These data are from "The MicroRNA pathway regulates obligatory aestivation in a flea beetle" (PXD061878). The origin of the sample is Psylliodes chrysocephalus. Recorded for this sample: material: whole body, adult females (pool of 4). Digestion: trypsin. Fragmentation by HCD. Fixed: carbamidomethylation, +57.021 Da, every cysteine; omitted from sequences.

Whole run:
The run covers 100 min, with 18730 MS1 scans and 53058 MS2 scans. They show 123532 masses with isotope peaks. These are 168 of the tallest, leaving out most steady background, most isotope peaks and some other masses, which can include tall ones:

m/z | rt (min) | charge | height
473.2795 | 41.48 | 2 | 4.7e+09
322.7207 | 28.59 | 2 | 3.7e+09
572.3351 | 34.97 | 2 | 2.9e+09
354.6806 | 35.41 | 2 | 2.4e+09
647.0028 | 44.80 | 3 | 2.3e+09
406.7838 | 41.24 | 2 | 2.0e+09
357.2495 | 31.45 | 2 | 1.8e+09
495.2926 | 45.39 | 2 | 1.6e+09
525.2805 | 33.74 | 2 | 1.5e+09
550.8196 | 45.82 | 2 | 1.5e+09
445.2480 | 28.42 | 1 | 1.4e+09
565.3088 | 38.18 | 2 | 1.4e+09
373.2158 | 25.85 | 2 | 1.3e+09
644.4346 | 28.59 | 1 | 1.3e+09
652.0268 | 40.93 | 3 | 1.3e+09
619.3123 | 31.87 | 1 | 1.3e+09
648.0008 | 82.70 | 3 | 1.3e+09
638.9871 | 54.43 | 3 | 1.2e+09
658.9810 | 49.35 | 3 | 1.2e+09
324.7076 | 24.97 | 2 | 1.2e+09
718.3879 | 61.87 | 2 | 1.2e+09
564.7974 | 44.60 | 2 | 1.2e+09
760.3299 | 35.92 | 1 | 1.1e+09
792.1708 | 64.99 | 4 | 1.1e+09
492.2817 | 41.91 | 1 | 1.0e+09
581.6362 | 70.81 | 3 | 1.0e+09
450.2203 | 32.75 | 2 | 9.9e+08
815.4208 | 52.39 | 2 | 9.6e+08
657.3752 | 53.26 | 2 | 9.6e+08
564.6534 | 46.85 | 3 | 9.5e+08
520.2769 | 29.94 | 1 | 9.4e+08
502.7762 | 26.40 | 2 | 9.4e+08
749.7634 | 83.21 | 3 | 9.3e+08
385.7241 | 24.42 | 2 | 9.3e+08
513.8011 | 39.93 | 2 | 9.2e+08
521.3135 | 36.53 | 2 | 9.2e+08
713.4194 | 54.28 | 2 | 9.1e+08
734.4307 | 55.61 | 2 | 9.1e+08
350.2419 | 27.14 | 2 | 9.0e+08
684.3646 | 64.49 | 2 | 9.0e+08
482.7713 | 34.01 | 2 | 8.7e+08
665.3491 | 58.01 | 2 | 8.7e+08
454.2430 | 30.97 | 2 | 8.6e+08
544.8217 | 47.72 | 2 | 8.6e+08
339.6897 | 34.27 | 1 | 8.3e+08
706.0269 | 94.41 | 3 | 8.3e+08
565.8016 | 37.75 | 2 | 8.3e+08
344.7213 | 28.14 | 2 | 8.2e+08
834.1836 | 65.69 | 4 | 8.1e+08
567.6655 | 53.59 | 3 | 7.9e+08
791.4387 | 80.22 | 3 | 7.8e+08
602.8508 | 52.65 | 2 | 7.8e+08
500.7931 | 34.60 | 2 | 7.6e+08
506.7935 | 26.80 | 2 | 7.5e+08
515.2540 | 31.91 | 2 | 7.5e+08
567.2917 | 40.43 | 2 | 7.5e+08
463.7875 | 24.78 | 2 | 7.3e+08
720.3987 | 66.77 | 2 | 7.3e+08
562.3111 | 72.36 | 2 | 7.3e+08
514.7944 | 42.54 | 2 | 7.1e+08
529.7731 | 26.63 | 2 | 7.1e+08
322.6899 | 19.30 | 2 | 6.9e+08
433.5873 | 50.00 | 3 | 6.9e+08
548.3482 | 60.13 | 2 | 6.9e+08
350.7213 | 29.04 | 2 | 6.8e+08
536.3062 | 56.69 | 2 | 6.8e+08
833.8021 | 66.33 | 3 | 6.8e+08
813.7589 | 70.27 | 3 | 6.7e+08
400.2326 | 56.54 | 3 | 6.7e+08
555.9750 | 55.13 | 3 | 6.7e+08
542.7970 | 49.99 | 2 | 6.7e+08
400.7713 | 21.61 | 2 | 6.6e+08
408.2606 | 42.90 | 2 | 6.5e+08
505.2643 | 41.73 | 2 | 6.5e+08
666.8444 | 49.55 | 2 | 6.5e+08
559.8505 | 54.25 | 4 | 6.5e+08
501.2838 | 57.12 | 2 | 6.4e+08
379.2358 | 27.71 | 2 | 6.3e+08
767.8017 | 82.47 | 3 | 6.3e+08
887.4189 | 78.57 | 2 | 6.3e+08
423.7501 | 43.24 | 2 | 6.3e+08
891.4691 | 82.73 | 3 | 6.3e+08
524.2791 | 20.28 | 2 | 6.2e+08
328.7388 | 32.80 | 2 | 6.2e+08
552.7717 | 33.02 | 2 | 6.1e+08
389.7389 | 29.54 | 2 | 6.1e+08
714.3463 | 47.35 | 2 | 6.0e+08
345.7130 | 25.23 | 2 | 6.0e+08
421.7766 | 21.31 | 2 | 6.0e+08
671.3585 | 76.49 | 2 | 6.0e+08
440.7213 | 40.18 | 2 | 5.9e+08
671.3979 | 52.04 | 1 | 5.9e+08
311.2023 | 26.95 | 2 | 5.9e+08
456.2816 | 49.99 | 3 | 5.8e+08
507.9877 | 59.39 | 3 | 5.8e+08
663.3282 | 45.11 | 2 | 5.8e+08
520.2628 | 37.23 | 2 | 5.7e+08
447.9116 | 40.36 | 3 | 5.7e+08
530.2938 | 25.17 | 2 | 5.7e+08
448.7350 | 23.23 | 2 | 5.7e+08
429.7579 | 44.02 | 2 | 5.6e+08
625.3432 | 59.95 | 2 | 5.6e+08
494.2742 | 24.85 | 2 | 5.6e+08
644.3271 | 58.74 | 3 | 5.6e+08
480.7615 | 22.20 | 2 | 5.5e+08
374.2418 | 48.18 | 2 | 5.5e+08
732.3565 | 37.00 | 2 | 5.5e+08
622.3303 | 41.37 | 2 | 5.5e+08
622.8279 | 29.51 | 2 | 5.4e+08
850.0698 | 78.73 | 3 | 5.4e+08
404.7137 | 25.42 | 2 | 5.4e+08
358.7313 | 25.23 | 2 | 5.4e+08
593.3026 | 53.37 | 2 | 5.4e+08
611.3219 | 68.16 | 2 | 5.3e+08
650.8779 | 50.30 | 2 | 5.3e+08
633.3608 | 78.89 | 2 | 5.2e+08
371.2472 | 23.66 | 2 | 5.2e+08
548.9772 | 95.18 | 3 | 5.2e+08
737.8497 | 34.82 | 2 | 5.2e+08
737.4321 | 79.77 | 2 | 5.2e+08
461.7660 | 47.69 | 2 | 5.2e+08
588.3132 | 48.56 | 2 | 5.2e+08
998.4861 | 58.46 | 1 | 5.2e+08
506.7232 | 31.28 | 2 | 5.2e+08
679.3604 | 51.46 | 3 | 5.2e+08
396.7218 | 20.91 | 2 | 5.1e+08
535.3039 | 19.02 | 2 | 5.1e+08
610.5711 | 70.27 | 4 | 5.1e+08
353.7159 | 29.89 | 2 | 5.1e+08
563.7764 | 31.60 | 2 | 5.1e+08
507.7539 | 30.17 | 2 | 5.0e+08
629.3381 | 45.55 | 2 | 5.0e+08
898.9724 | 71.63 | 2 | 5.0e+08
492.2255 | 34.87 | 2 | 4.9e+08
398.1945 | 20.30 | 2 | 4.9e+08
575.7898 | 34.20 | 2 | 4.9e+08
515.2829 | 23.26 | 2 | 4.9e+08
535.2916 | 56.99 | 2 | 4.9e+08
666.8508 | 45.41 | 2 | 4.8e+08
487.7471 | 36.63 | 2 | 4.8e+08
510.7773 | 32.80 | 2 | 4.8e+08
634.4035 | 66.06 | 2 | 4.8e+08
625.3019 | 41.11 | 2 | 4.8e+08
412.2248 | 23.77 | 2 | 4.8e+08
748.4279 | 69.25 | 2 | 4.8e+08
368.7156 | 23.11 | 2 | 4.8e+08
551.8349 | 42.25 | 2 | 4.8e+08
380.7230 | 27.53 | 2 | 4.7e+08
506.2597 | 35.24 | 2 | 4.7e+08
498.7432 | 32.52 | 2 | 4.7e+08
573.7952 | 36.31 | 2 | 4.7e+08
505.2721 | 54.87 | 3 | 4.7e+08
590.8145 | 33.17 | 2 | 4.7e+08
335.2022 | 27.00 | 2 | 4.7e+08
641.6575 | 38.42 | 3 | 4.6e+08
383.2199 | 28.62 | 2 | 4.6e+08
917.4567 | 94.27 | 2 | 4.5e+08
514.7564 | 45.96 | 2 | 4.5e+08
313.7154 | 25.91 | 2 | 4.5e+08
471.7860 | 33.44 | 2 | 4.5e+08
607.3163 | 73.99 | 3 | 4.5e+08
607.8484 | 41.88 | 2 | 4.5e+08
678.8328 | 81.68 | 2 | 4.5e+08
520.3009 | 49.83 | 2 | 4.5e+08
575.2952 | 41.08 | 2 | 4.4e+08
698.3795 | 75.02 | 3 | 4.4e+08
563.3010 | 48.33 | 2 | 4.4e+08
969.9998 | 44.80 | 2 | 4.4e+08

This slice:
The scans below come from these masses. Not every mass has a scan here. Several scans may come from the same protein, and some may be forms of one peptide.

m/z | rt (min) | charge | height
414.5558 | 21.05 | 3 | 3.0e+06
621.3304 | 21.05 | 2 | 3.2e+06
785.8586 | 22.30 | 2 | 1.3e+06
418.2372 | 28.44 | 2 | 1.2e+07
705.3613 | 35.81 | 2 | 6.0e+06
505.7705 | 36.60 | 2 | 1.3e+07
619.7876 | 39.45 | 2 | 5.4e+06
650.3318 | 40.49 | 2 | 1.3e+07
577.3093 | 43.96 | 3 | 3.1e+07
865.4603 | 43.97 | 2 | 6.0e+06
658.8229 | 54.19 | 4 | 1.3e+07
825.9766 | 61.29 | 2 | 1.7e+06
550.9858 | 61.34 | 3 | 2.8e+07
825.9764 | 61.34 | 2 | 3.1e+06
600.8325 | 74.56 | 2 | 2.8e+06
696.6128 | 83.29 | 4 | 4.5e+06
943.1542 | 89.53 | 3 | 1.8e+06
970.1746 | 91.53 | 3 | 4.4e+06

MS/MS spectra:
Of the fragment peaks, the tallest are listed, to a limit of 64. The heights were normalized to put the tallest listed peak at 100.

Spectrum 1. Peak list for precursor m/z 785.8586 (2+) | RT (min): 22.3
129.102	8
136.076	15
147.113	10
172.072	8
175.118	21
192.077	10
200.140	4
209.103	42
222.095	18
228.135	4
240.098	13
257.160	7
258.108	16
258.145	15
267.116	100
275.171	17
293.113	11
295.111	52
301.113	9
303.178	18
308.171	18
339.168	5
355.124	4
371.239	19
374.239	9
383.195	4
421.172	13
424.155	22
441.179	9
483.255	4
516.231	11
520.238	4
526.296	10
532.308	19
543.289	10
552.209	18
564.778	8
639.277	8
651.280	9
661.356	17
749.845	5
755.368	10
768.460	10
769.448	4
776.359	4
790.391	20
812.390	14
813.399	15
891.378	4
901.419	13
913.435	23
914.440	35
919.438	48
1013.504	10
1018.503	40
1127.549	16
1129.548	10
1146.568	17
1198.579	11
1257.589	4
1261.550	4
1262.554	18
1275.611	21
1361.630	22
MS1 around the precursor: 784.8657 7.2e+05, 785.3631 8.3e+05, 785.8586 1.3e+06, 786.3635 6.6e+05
What each peak is: 147.113 y1+, 275.171 y2+, 374.239 y3+, 532.308 y5+, 661.356 y6+, 790.391 y7+, 919.438 y8+, 1018.503 y9+, 1146.568 y10+, 1275.611 y11+, 295.111 b2+, 424.155 b3+, 552.209 b4+, 651.280 b5+, 129.102 y1-H2O+, 257.160 y2-H2O+, 258.145 y2-NH3+, 901.419 y8-H2O+, 564.778 y10-H2O++, 1257.589 y11-H2O+, 267.116 a2+, 776.359 p-H2O++, 200.140 QV-CO internal, 228.135 QV internal, 240.098 EQ-H2O internal, 258.108 EQ internal, 293.113 YE internal, 421.172 YEQ internal, 520.238 YEQV internal, 136.076 Y immonium
Proposed peptide: MYEQVEEEGTVQK as its M+1 isotope
Reliability: 99%

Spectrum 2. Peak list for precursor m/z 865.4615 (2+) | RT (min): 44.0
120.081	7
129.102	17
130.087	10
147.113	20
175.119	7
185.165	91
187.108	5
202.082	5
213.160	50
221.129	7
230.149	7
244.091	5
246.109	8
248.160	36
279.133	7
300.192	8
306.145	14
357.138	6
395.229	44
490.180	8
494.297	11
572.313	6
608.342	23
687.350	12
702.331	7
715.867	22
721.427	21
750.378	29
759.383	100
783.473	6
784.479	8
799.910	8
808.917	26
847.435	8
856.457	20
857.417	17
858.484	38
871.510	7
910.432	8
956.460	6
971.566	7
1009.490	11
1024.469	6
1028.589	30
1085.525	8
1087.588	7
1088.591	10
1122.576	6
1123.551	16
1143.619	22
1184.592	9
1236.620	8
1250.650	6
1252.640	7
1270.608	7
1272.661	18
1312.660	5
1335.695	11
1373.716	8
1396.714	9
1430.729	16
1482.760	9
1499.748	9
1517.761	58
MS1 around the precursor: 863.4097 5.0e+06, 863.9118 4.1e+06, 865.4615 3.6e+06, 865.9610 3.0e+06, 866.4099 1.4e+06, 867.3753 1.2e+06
What each peak is: 147.113 y1+, 248.160 y2+, 395.229 y3+, 494.297 y4+, 608.342 y5+, 721.427 y6+, 858.484 y7+, 971.566 y8+, 1028.589 y9+, 1143.619 y10+, 572.313 y10++, 1272.661 y11+, 1373.716 y12+, 1430.729 y13+, 715.867 y13++, 1517.761 y14+, 759.383 y14++, 808.917 y15++, 213.160 b2+, 300.192 b3+, 702.331 b7+, 1009.490 b10+, 1122.576 b11+, 1236.620 b12+, 1335.695 b13+, 1482.760 b14+, 129.102 y1-H2O+, 130.087 y1-NH3+, 230.149 y2-H2O+, 1499.748 y14-H2O+, 750.378 y14-H2O++, 799.910 y15-H2O++, 185.165 a2+, 856.457 p-H2O++, 187.108 VS internal, 246.109 SGT internal, 120.081 F immonium
Proposed peptide: IVSGTEDGLHLNVFTK
Reliability: 99%

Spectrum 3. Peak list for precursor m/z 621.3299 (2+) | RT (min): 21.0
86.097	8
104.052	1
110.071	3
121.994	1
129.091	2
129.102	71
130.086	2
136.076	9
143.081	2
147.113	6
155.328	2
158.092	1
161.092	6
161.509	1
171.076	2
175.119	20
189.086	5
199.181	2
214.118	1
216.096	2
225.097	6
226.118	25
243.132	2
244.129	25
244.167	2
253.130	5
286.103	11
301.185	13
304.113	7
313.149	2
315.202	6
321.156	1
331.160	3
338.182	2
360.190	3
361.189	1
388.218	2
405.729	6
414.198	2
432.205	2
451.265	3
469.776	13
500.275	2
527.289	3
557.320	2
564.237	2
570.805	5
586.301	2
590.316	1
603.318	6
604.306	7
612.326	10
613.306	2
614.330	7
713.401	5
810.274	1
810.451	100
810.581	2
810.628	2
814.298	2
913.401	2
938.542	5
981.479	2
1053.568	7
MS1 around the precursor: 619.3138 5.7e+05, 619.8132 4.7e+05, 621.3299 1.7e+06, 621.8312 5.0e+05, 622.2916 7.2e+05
What each peak is: 175.119 y1+, 338.182 y2+, 451.265 y3+, 614.330 y4+, 713.401 y5+, 810.451 y6+, 405.729 y6++, 938.542 y7+, 469.776 y7++, 1053.568 y8+, 527.289 y8++, 570.805 y9++, 189.086 b2+, 304.113 b3+, 432.205 b4+, 158.092 y1-NH3+, 321.156 y2-NH3+, 171.076 b2-H2O+, 286.103 b3-H2O+, 414.198 b4-H2O+, 161.092 a2+, 612.326 p-H2O++, 244.129 DK internal, 313.149 SDK-H2O internal, 331.160 SDK internal, 360.190 PVY internal, 86.097 L/I immonium, 136.076 Y immonium
Proposed peptide: TSDKPVYLYR
Reliability: 99%

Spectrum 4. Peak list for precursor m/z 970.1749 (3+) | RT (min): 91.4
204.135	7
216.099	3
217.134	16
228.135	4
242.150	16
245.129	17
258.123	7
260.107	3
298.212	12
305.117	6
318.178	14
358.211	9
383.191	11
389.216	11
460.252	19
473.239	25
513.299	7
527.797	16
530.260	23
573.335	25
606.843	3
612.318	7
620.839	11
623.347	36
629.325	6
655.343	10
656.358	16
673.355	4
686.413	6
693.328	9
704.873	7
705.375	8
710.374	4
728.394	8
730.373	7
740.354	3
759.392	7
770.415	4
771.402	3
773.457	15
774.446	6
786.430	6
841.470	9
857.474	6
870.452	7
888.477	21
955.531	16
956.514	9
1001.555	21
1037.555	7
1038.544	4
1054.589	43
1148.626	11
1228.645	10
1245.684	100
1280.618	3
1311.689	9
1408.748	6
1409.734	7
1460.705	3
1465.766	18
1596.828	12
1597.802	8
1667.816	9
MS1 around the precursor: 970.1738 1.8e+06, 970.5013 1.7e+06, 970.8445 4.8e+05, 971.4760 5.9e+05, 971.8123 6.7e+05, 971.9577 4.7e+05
What each peak is: 204.135 y2+, 318.178 y3+, 389.216 y4+, 460.252 y5+, 573.335 y6+, 686.413 y7+, 773.457 y8+, 888.477 y9+, 1001.555 y10+, 1148.626 y11+, 1245.684 y12+, 623.347 y12++, 1408.748 y13+, 704.873 y13++, 1465.766 y14+, 1596.828 y15+, 1667.816 y16+, 298.212 b3+, 513.299 b5+, 728.394 b8+, 841.470 b9+, 955.531 b10+, 1054.589 b11+, 1311.689 b13+, 870.452 y9-H2O+, 1228.645 y12-NH3+, 1409.734 y27-H2O++, 710.374 b8-H2O+, 1037.555 b11-NH3+, 216.099 QS internal, 217.134 PF-CO internal, 228.135 LN internal, 242.150 IQ internal, 245.129 PF internal, 258.123 WA internal, 260.107 AMG internal, 358.211 PFL internal, 473.239 PFLD internal, 673.355 PFLDSI internal, 705.375 y13++ isotope
Proposed peptide: AIIQSGSALNVWAMGYPFLDSILAANGK as its M+1 isotope
Reliability: 99%

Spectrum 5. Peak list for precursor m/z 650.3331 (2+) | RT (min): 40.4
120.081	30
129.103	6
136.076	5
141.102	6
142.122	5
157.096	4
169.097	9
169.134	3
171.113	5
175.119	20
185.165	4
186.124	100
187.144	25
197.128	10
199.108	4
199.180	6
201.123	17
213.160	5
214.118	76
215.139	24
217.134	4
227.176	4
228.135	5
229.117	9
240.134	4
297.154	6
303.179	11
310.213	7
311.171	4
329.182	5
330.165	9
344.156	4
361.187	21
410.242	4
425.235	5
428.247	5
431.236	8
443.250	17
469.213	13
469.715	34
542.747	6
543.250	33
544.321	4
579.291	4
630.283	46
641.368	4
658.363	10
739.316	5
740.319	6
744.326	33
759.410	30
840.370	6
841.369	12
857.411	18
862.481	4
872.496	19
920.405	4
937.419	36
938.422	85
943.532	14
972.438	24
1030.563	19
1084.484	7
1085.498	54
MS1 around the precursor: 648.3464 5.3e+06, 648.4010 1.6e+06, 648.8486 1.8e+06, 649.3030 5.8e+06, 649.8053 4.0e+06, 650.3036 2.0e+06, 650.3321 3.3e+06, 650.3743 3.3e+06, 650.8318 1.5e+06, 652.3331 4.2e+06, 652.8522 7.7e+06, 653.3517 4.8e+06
What each peak is: 175.119 y1+, 630.283 y5+, 744.326 y6+, 857.411 y7+, 972.438 y8+, 215.139 b2+, 443.250 b4+, 197.128 b2-H2O+, 310.213 b3-H2O+, 425.235 b4-H2O+, 187.144 a2+, 330.165 TLD internal
Proposed peptide: LTLDINPENDR
Reliability: 99%

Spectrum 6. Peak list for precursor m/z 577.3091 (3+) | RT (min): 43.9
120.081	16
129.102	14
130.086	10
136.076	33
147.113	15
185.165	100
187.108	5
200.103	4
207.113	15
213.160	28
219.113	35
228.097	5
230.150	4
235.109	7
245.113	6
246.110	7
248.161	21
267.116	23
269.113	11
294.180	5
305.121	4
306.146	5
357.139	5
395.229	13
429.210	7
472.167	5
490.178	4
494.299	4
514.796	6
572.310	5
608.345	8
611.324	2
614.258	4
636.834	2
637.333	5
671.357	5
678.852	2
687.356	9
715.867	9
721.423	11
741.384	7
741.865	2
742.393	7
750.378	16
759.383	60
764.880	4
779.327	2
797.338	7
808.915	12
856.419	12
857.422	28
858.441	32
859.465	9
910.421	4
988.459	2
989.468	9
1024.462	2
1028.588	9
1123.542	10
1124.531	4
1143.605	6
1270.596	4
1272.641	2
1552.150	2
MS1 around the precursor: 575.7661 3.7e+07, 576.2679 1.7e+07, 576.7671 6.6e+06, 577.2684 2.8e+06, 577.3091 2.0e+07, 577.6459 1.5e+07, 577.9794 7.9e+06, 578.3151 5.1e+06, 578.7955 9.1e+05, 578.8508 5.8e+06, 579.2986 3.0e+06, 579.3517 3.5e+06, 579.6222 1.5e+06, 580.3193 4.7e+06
Same neutral mass as scan 2, at another charge and at about the same time. Shared peaks include that scan's y6+, y9+, y10+, y10++, y11+, y13++, y14++ and y15++.
What each peak is: 147.113 y1+, 248.161 y2+, 395.229 y3+, 494.299 y4+, 608.345 y5+, 721.423 y6+, 1028.588 y9+, 514.796 y9++, 1143.605 y10+, 572.310 y10++, 1272.641 y11+, 636.834 y11++, 687.356 y12++, 715.867 y13++, 759.383 y14++, 808.915 y15++, 213.160 b2+, 129.102 y1-H2O+, 130.086 y1-NH3+, 230.150 y2-H2O+, 678.852 y12-NH3++, 750.378 y14-H2O++, 185.165 a2+, 187.108 VS internal, 228.097 SGT-H2O internal, 246.110 SGT internal, 120.081 F immonium
Proposed peptide: IVSGTEDGLHLNVFTK
Reliability: 99%

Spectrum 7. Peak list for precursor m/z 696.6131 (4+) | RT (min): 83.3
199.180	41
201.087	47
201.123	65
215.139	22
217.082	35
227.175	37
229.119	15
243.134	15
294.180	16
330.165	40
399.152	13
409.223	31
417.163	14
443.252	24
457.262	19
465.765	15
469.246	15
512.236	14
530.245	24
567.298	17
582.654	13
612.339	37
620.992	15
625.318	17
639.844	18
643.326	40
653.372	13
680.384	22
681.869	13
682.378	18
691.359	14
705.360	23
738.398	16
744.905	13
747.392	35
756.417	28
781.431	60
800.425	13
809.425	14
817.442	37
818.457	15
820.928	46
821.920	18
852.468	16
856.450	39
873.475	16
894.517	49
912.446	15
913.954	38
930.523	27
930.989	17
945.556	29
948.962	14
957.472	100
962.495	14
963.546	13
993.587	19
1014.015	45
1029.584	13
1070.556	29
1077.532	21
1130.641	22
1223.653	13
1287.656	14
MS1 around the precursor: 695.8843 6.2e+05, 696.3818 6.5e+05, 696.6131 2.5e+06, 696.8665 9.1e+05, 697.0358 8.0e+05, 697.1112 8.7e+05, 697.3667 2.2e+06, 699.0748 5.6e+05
What each peak is: 469.246 y4+, 653.372 y6+, 781.431 y8+, 894.517 y9+, 993.587 y10+, 1130.641 y11+, 681.869 y13++, 747.392 y14++, 820.928 y15++, 856.450 y16++, 913.954 y17++, 957.472 y18++, 1014.015 y19++, 1070.556 y20++, 201.087 b2+, 417.163 b4+, 530.245 b5+, 643.326 b6+, 756.417 b7+, 201.123 y2-NH3+, 948.962 y18-NH3++, 399.152 b4-H2O+, 512.236 b5-H2O+, 625.318 b6-H2O+, 738.398 b7-H2O+, 199.180 LL-CO internal, 215.139 EL-CO internal, 217.082 ES internal, 227.175 LL internal, 243.134 EL internal, 330.165 SEL internal, 443.252 SELL internal
Proposed peptide: AESELLLLSDAFMTMHVIGAAINHAK as its M+1 isotope
Reliability: 99%

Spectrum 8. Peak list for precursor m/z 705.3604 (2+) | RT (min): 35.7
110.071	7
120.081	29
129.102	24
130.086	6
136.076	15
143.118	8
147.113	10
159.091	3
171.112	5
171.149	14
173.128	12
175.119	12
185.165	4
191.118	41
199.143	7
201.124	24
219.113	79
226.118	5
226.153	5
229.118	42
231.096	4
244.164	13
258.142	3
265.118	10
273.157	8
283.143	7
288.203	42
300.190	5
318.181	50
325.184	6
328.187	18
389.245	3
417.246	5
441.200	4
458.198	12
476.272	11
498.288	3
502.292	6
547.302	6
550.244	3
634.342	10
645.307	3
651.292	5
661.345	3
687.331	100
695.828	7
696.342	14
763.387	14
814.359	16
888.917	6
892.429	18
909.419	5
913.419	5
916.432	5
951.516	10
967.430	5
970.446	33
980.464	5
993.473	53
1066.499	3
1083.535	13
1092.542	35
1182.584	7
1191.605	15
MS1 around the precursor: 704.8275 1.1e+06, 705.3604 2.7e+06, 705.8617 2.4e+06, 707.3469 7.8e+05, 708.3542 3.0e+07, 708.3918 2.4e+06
What each peak is: 147.113 y1+, 389.245 y3+, 476.272 y4+, 547.302 y5+, 634.342 y6+, 763.387 y7+, 892.429 y8+, 993.473 y9+, 1092.542 y10+, 1191.605 y11+, 219.113 b2+, 318.181 b3+, 417.246 b4+, 129.102 y1-H2O+, 130.086 y1-NH3+, 258.142 y2-H2O+, 916.432 b9-H2O+, 191.118 a2+, 171.149 VV-CO internal, 173.128 VT-CO internal, 199.143 VV internal, 201.124 VT internal, 231.096 TE internal, 300.190 VVT internal, 120.081 F immonium
Proposed peptide: AFVVTEESASLEK
Reliability: 99%

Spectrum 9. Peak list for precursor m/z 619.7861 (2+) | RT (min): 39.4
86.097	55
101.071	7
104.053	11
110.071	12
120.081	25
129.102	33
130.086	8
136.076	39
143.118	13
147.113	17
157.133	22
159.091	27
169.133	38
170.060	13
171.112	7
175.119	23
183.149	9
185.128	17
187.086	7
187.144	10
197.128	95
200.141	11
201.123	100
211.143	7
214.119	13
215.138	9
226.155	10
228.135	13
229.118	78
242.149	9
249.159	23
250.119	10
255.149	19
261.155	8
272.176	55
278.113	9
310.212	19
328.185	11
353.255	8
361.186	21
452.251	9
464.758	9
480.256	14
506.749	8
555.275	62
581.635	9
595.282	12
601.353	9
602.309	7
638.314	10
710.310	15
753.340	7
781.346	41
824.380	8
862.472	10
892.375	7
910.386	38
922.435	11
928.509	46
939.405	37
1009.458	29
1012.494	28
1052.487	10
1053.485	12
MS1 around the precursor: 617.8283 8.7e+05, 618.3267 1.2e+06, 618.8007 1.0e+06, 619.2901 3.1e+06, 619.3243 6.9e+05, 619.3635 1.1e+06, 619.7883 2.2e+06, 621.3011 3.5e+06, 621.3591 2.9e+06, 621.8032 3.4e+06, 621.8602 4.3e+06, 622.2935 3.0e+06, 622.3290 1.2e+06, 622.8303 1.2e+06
What each peak is: 175.119 y1+, 480.256 y4+, 595.282 y5+, 710.310 y6+, 781.346 y7+, 910.386 y8+, 1009.458 y9+, 229.118 b2+, 328.185 b3+, 892.375 y8-H2O+, 201.123 a2+, 86.097 L/I immonium, 120.081 F immonium
Proposed peptide: DIVEADDFSAR as its M+1 isotope
Reliability: 90%

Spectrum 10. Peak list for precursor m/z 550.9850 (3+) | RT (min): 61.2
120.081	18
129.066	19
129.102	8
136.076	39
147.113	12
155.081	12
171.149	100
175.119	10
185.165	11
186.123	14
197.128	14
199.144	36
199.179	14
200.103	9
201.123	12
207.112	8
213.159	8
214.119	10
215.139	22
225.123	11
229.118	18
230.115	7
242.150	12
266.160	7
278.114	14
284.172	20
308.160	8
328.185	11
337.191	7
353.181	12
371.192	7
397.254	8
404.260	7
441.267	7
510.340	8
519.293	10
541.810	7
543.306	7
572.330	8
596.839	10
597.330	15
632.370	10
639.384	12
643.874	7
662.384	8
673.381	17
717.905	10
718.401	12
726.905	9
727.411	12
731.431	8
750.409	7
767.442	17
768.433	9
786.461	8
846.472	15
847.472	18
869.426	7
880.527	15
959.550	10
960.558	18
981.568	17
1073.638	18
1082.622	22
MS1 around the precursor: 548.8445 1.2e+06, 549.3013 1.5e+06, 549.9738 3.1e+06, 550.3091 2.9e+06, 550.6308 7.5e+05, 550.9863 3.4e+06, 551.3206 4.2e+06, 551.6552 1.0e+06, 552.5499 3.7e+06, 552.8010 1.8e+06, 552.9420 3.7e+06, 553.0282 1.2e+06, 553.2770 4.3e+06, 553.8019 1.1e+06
What each peak is: 147.113 y1+, 284.172 y2+, 397.254 y3+, 510.340 y4+, 639.384 y5+, 767.442 y6+, 880.527 y7+, 981.568 y8+, 1082.622 y9+, 541.810 y9++, 662.384 y11++, 726.905 y12++, 199.144 b2+, 328.185 b3+, 441.267 b4+, 129.102 y1-H2O+, 266.160 y2-H2O+, 750.409 y6-NH3+, 596.839 y10-H2O++, 597.330 y10-NH3++, 717.905 y12-H2O++, 718.401 y12-NH3++, 171.149 a2+, 197.128 TL-H2O internal, 201.123 VE-CO internal, 215.139 TL internal, 229.118 VE internal, 230.115 QT internal, 242.150 LQ internal, 353.181 ELQ-H2O internal, 371.192 ELQ internal, 727.411 y12++ isotope
Proposed peptide: VVELQTTLQELLHK
Reliability: 99%
Likely co-fragmented peptide: AGAYNVLLDVLDTKR/3 at m/z 549.97, with 129.066 b2+, 175.119 y1+, 200.103 b3+, 404.260 y3+, 632.370 y5+, 846.472 y7+, 959.550 y8+

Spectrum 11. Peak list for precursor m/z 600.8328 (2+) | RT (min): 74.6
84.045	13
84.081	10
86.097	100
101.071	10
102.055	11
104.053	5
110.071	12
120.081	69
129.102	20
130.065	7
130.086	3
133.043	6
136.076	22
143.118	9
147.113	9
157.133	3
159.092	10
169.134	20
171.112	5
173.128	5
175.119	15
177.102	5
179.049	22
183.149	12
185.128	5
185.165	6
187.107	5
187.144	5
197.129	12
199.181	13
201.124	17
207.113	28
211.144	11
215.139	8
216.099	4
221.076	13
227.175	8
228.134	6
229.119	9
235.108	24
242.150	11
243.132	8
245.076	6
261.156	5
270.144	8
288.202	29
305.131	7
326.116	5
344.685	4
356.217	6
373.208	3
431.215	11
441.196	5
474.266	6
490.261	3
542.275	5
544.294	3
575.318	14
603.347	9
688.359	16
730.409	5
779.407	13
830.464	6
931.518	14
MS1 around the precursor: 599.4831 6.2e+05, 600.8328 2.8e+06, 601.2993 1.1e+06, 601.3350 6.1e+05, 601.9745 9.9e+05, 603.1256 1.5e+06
What each peak is: 175.119 y1+, 490.261 y4+, 603.347 y5+, 830.464 y7+, 931.518 y8+, 270.144 b3+, 242.150 a3+, 356.217 ILE internal, 84.045 E-H2O immonium, 86.097 L/I immonium, 102.055 E immonium
Proposed peptide: (ac)-AGVTNILESVR
Reliability: 99%

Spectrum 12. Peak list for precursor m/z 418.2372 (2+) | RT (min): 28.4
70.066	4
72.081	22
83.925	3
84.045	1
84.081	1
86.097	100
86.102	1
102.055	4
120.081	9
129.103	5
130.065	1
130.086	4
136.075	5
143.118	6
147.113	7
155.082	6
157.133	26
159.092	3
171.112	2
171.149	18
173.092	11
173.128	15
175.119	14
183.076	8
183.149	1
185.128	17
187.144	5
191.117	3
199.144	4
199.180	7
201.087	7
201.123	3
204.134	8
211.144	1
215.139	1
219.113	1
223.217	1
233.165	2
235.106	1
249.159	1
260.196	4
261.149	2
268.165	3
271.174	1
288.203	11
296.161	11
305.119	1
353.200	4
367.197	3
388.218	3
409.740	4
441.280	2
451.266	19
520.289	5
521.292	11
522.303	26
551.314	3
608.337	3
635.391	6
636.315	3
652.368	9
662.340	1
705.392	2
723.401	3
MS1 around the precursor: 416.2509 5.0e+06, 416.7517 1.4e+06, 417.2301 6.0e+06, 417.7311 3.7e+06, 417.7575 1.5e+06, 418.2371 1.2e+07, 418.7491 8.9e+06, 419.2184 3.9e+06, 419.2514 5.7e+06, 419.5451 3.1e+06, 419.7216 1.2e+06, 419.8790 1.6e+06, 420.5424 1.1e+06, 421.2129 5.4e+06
What each peak is: 175.119 y1+, 288.203 y2+, 451.266 y3+, 522.303 y4+, 635.391 y5+, 201.087 b2+, 271.174 y2-NH3+, 183.076 b2-H2O+, 296.161 b3-H2O+, 367.197 b4-H2O+, 102.055 a1+, 173.092 a2+, 157.133 AL-CO internal, 185.128 AL internal, 235.106 AY internal, 84.045 E-H2O immonium, 86.097 L/I immonium, 136.075 Y immonium
Proposed peptide: EALAYLR
Reliability: 98%

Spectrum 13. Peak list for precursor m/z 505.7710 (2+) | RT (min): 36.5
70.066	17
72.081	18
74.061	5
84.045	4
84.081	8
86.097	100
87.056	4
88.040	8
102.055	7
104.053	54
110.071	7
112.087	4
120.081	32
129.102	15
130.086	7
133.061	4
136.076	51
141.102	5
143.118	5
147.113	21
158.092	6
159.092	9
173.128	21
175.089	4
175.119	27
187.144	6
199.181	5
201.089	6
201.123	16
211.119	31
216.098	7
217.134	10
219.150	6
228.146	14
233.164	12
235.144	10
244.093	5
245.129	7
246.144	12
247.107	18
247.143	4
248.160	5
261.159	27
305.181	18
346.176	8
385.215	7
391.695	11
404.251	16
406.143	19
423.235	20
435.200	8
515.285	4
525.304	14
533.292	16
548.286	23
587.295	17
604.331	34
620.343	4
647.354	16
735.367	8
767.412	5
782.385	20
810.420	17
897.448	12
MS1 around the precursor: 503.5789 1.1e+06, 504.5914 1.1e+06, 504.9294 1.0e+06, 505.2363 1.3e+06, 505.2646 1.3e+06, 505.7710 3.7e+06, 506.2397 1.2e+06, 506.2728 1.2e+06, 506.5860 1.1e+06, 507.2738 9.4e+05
What each peak is: 175.119 y1+, 435.200 y3+, 548.286 y4+, 647.354 y5+, 810.420 y6+, 897.448 y7+, 201.123 b2+, 158.092 y1-NH3+, 346.176 b3-H2O+, 173.128 a2+, 72.081 V immonium, 84.045 E-H2O immonium, 86.097 L/I immonium, 102.055 E immonium, 104.053 M immonium, 112.087 R-NH3 immonium, 136.076 Y immonium
Proposed peptide: LSYVLMER
Reliability: 99%

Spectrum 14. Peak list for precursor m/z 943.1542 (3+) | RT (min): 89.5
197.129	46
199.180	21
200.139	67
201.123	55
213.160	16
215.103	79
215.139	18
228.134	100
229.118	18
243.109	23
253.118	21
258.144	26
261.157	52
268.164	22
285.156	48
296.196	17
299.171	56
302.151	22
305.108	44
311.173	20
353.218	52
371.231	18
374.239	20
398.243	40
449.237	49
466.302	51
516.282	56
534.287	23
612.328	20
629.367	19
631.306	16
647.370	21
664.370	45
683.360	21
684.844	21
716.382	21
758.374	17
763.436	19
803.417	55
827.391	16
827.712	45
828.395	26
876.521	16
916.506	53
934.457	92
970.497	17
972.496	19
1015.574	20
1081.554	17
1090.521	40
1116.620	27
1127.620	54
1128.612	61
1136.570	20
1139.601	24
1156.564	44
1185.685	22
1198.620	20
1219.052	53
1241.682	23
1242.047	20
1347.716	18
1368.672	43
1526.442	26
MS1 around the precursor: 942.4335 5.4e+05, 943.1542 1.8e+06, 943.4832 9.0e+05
What each peak is: 261.157 y2+, 374.239 y3+, 716.382 y6+, 803.417 y7+, 916.506 y8+, 1015.574 y9+, 1116.620 y10+, 1090.521 y21++, 534.287 b5+, 647.370 b6+, 1081.554 y21-H2O++, 516.282 b5-H2O+, 629.367 b6-H2O+
Proposed peptide: LYSVAIPGFLTN(deam)GGDGFTVLSDNLINK as its M+1 isotope
Reliability: 90%

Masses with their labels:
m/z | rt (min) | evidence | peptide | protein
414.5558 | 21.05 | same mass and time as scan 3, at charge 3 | TSDKPVYLYR | Carboxylic ester hydrolase (A0A9P0D123)
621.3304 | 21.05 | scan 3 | TSDKPVYLYR | Carboxylic ester hydrolase (A0A9P0D123)
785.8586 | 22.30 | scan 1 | MYEQVEEEGTVQK as its M+1 isotope | Glutathione synthetase (A0A9P0D8A1)
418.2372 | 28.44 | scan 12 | EALAYLR | Carboxylic ester hydrolase (A0A9P0D123)
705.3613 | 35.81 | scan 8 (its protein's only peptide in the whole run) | AFVVTEESASLEK | superoxide dismutase (A0A9P0GI50) (rests on one peptide)
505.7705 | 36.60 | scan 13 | LSYVLMER | Glutathione synthetase (A0A9P0D8A1)
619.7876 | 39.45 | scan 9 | DIVEADDFSAR as its M+1 isotope | Glutathione synthetase (A0A9P0D8A1)
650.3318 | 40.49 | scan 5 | LTLDINPENDR | Carboxylic ester hydrolase (A0A9P0D123)
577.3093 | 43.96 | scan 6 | IVSGTEDGLHLNVFTK | Carboxylic ester hydrolase (A0A9P0D123)
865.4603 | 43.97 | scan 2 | IVSGTEDGLHLNVFTK | Carboxylic ester hydrolase (A0A9P0D123)
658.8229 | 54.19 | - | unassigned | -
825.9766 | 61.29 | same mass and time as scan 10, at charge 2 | VVELQTTLQELLHK | Glutathione synthetase (A0A9P0D8A1)
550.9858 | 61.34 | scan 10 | VVELQTTLQELLHK | Glutathione synthetase (A0A9P0D8A1)
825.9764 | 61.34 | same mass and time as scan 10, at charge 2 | VVELQTTLQELLHK | Glutathione synthetase (A0A9P0D8A1)
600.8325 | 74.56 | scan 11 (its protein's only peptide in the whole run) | (ac)-AGVTNILESVR | Uncharacterized protein (A0A9P0CWY2) (rests on one peptide)
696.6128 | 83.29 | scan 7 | AESELLLLSDAFMTMHVIGAAINHAK as its M+1 isotope | Carboxylic ester hydrolase (A0A9P0D123)
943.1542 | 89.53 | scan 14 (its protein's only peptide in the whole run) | LYSVAIPGFLTN(deam)GGDGFTVLSDNLINK as its M+1 isotope | apyrase (A0A9P0D293) (rests on one peptide)
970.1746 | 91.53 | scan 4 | AIIQSGSALNVWAMGYPFLDSILAANGK as its M+1 isotope | Carboxylic ester hydrolase (A0A9P0D123)

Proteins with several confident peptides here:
- Scans 1, 9, 10 and 13: 4 peptides of Glutathione synthetase (PSYICH_LOCUS11748, A0A9P0D8A1). These scans cover residues 70-83, 97-107, 111-123 and 398-405 of its 482 residues.
- Scans 2, 3, 4, 5, 6, 7 and 12: 6 peptides of Carboxylic ester hydrolase (PSYICH_LOCUS9872, A0A9P0D123). These scans cover residues 78-93, 216-243, 250-256, 370-405 and 497-507 of its 525 residues.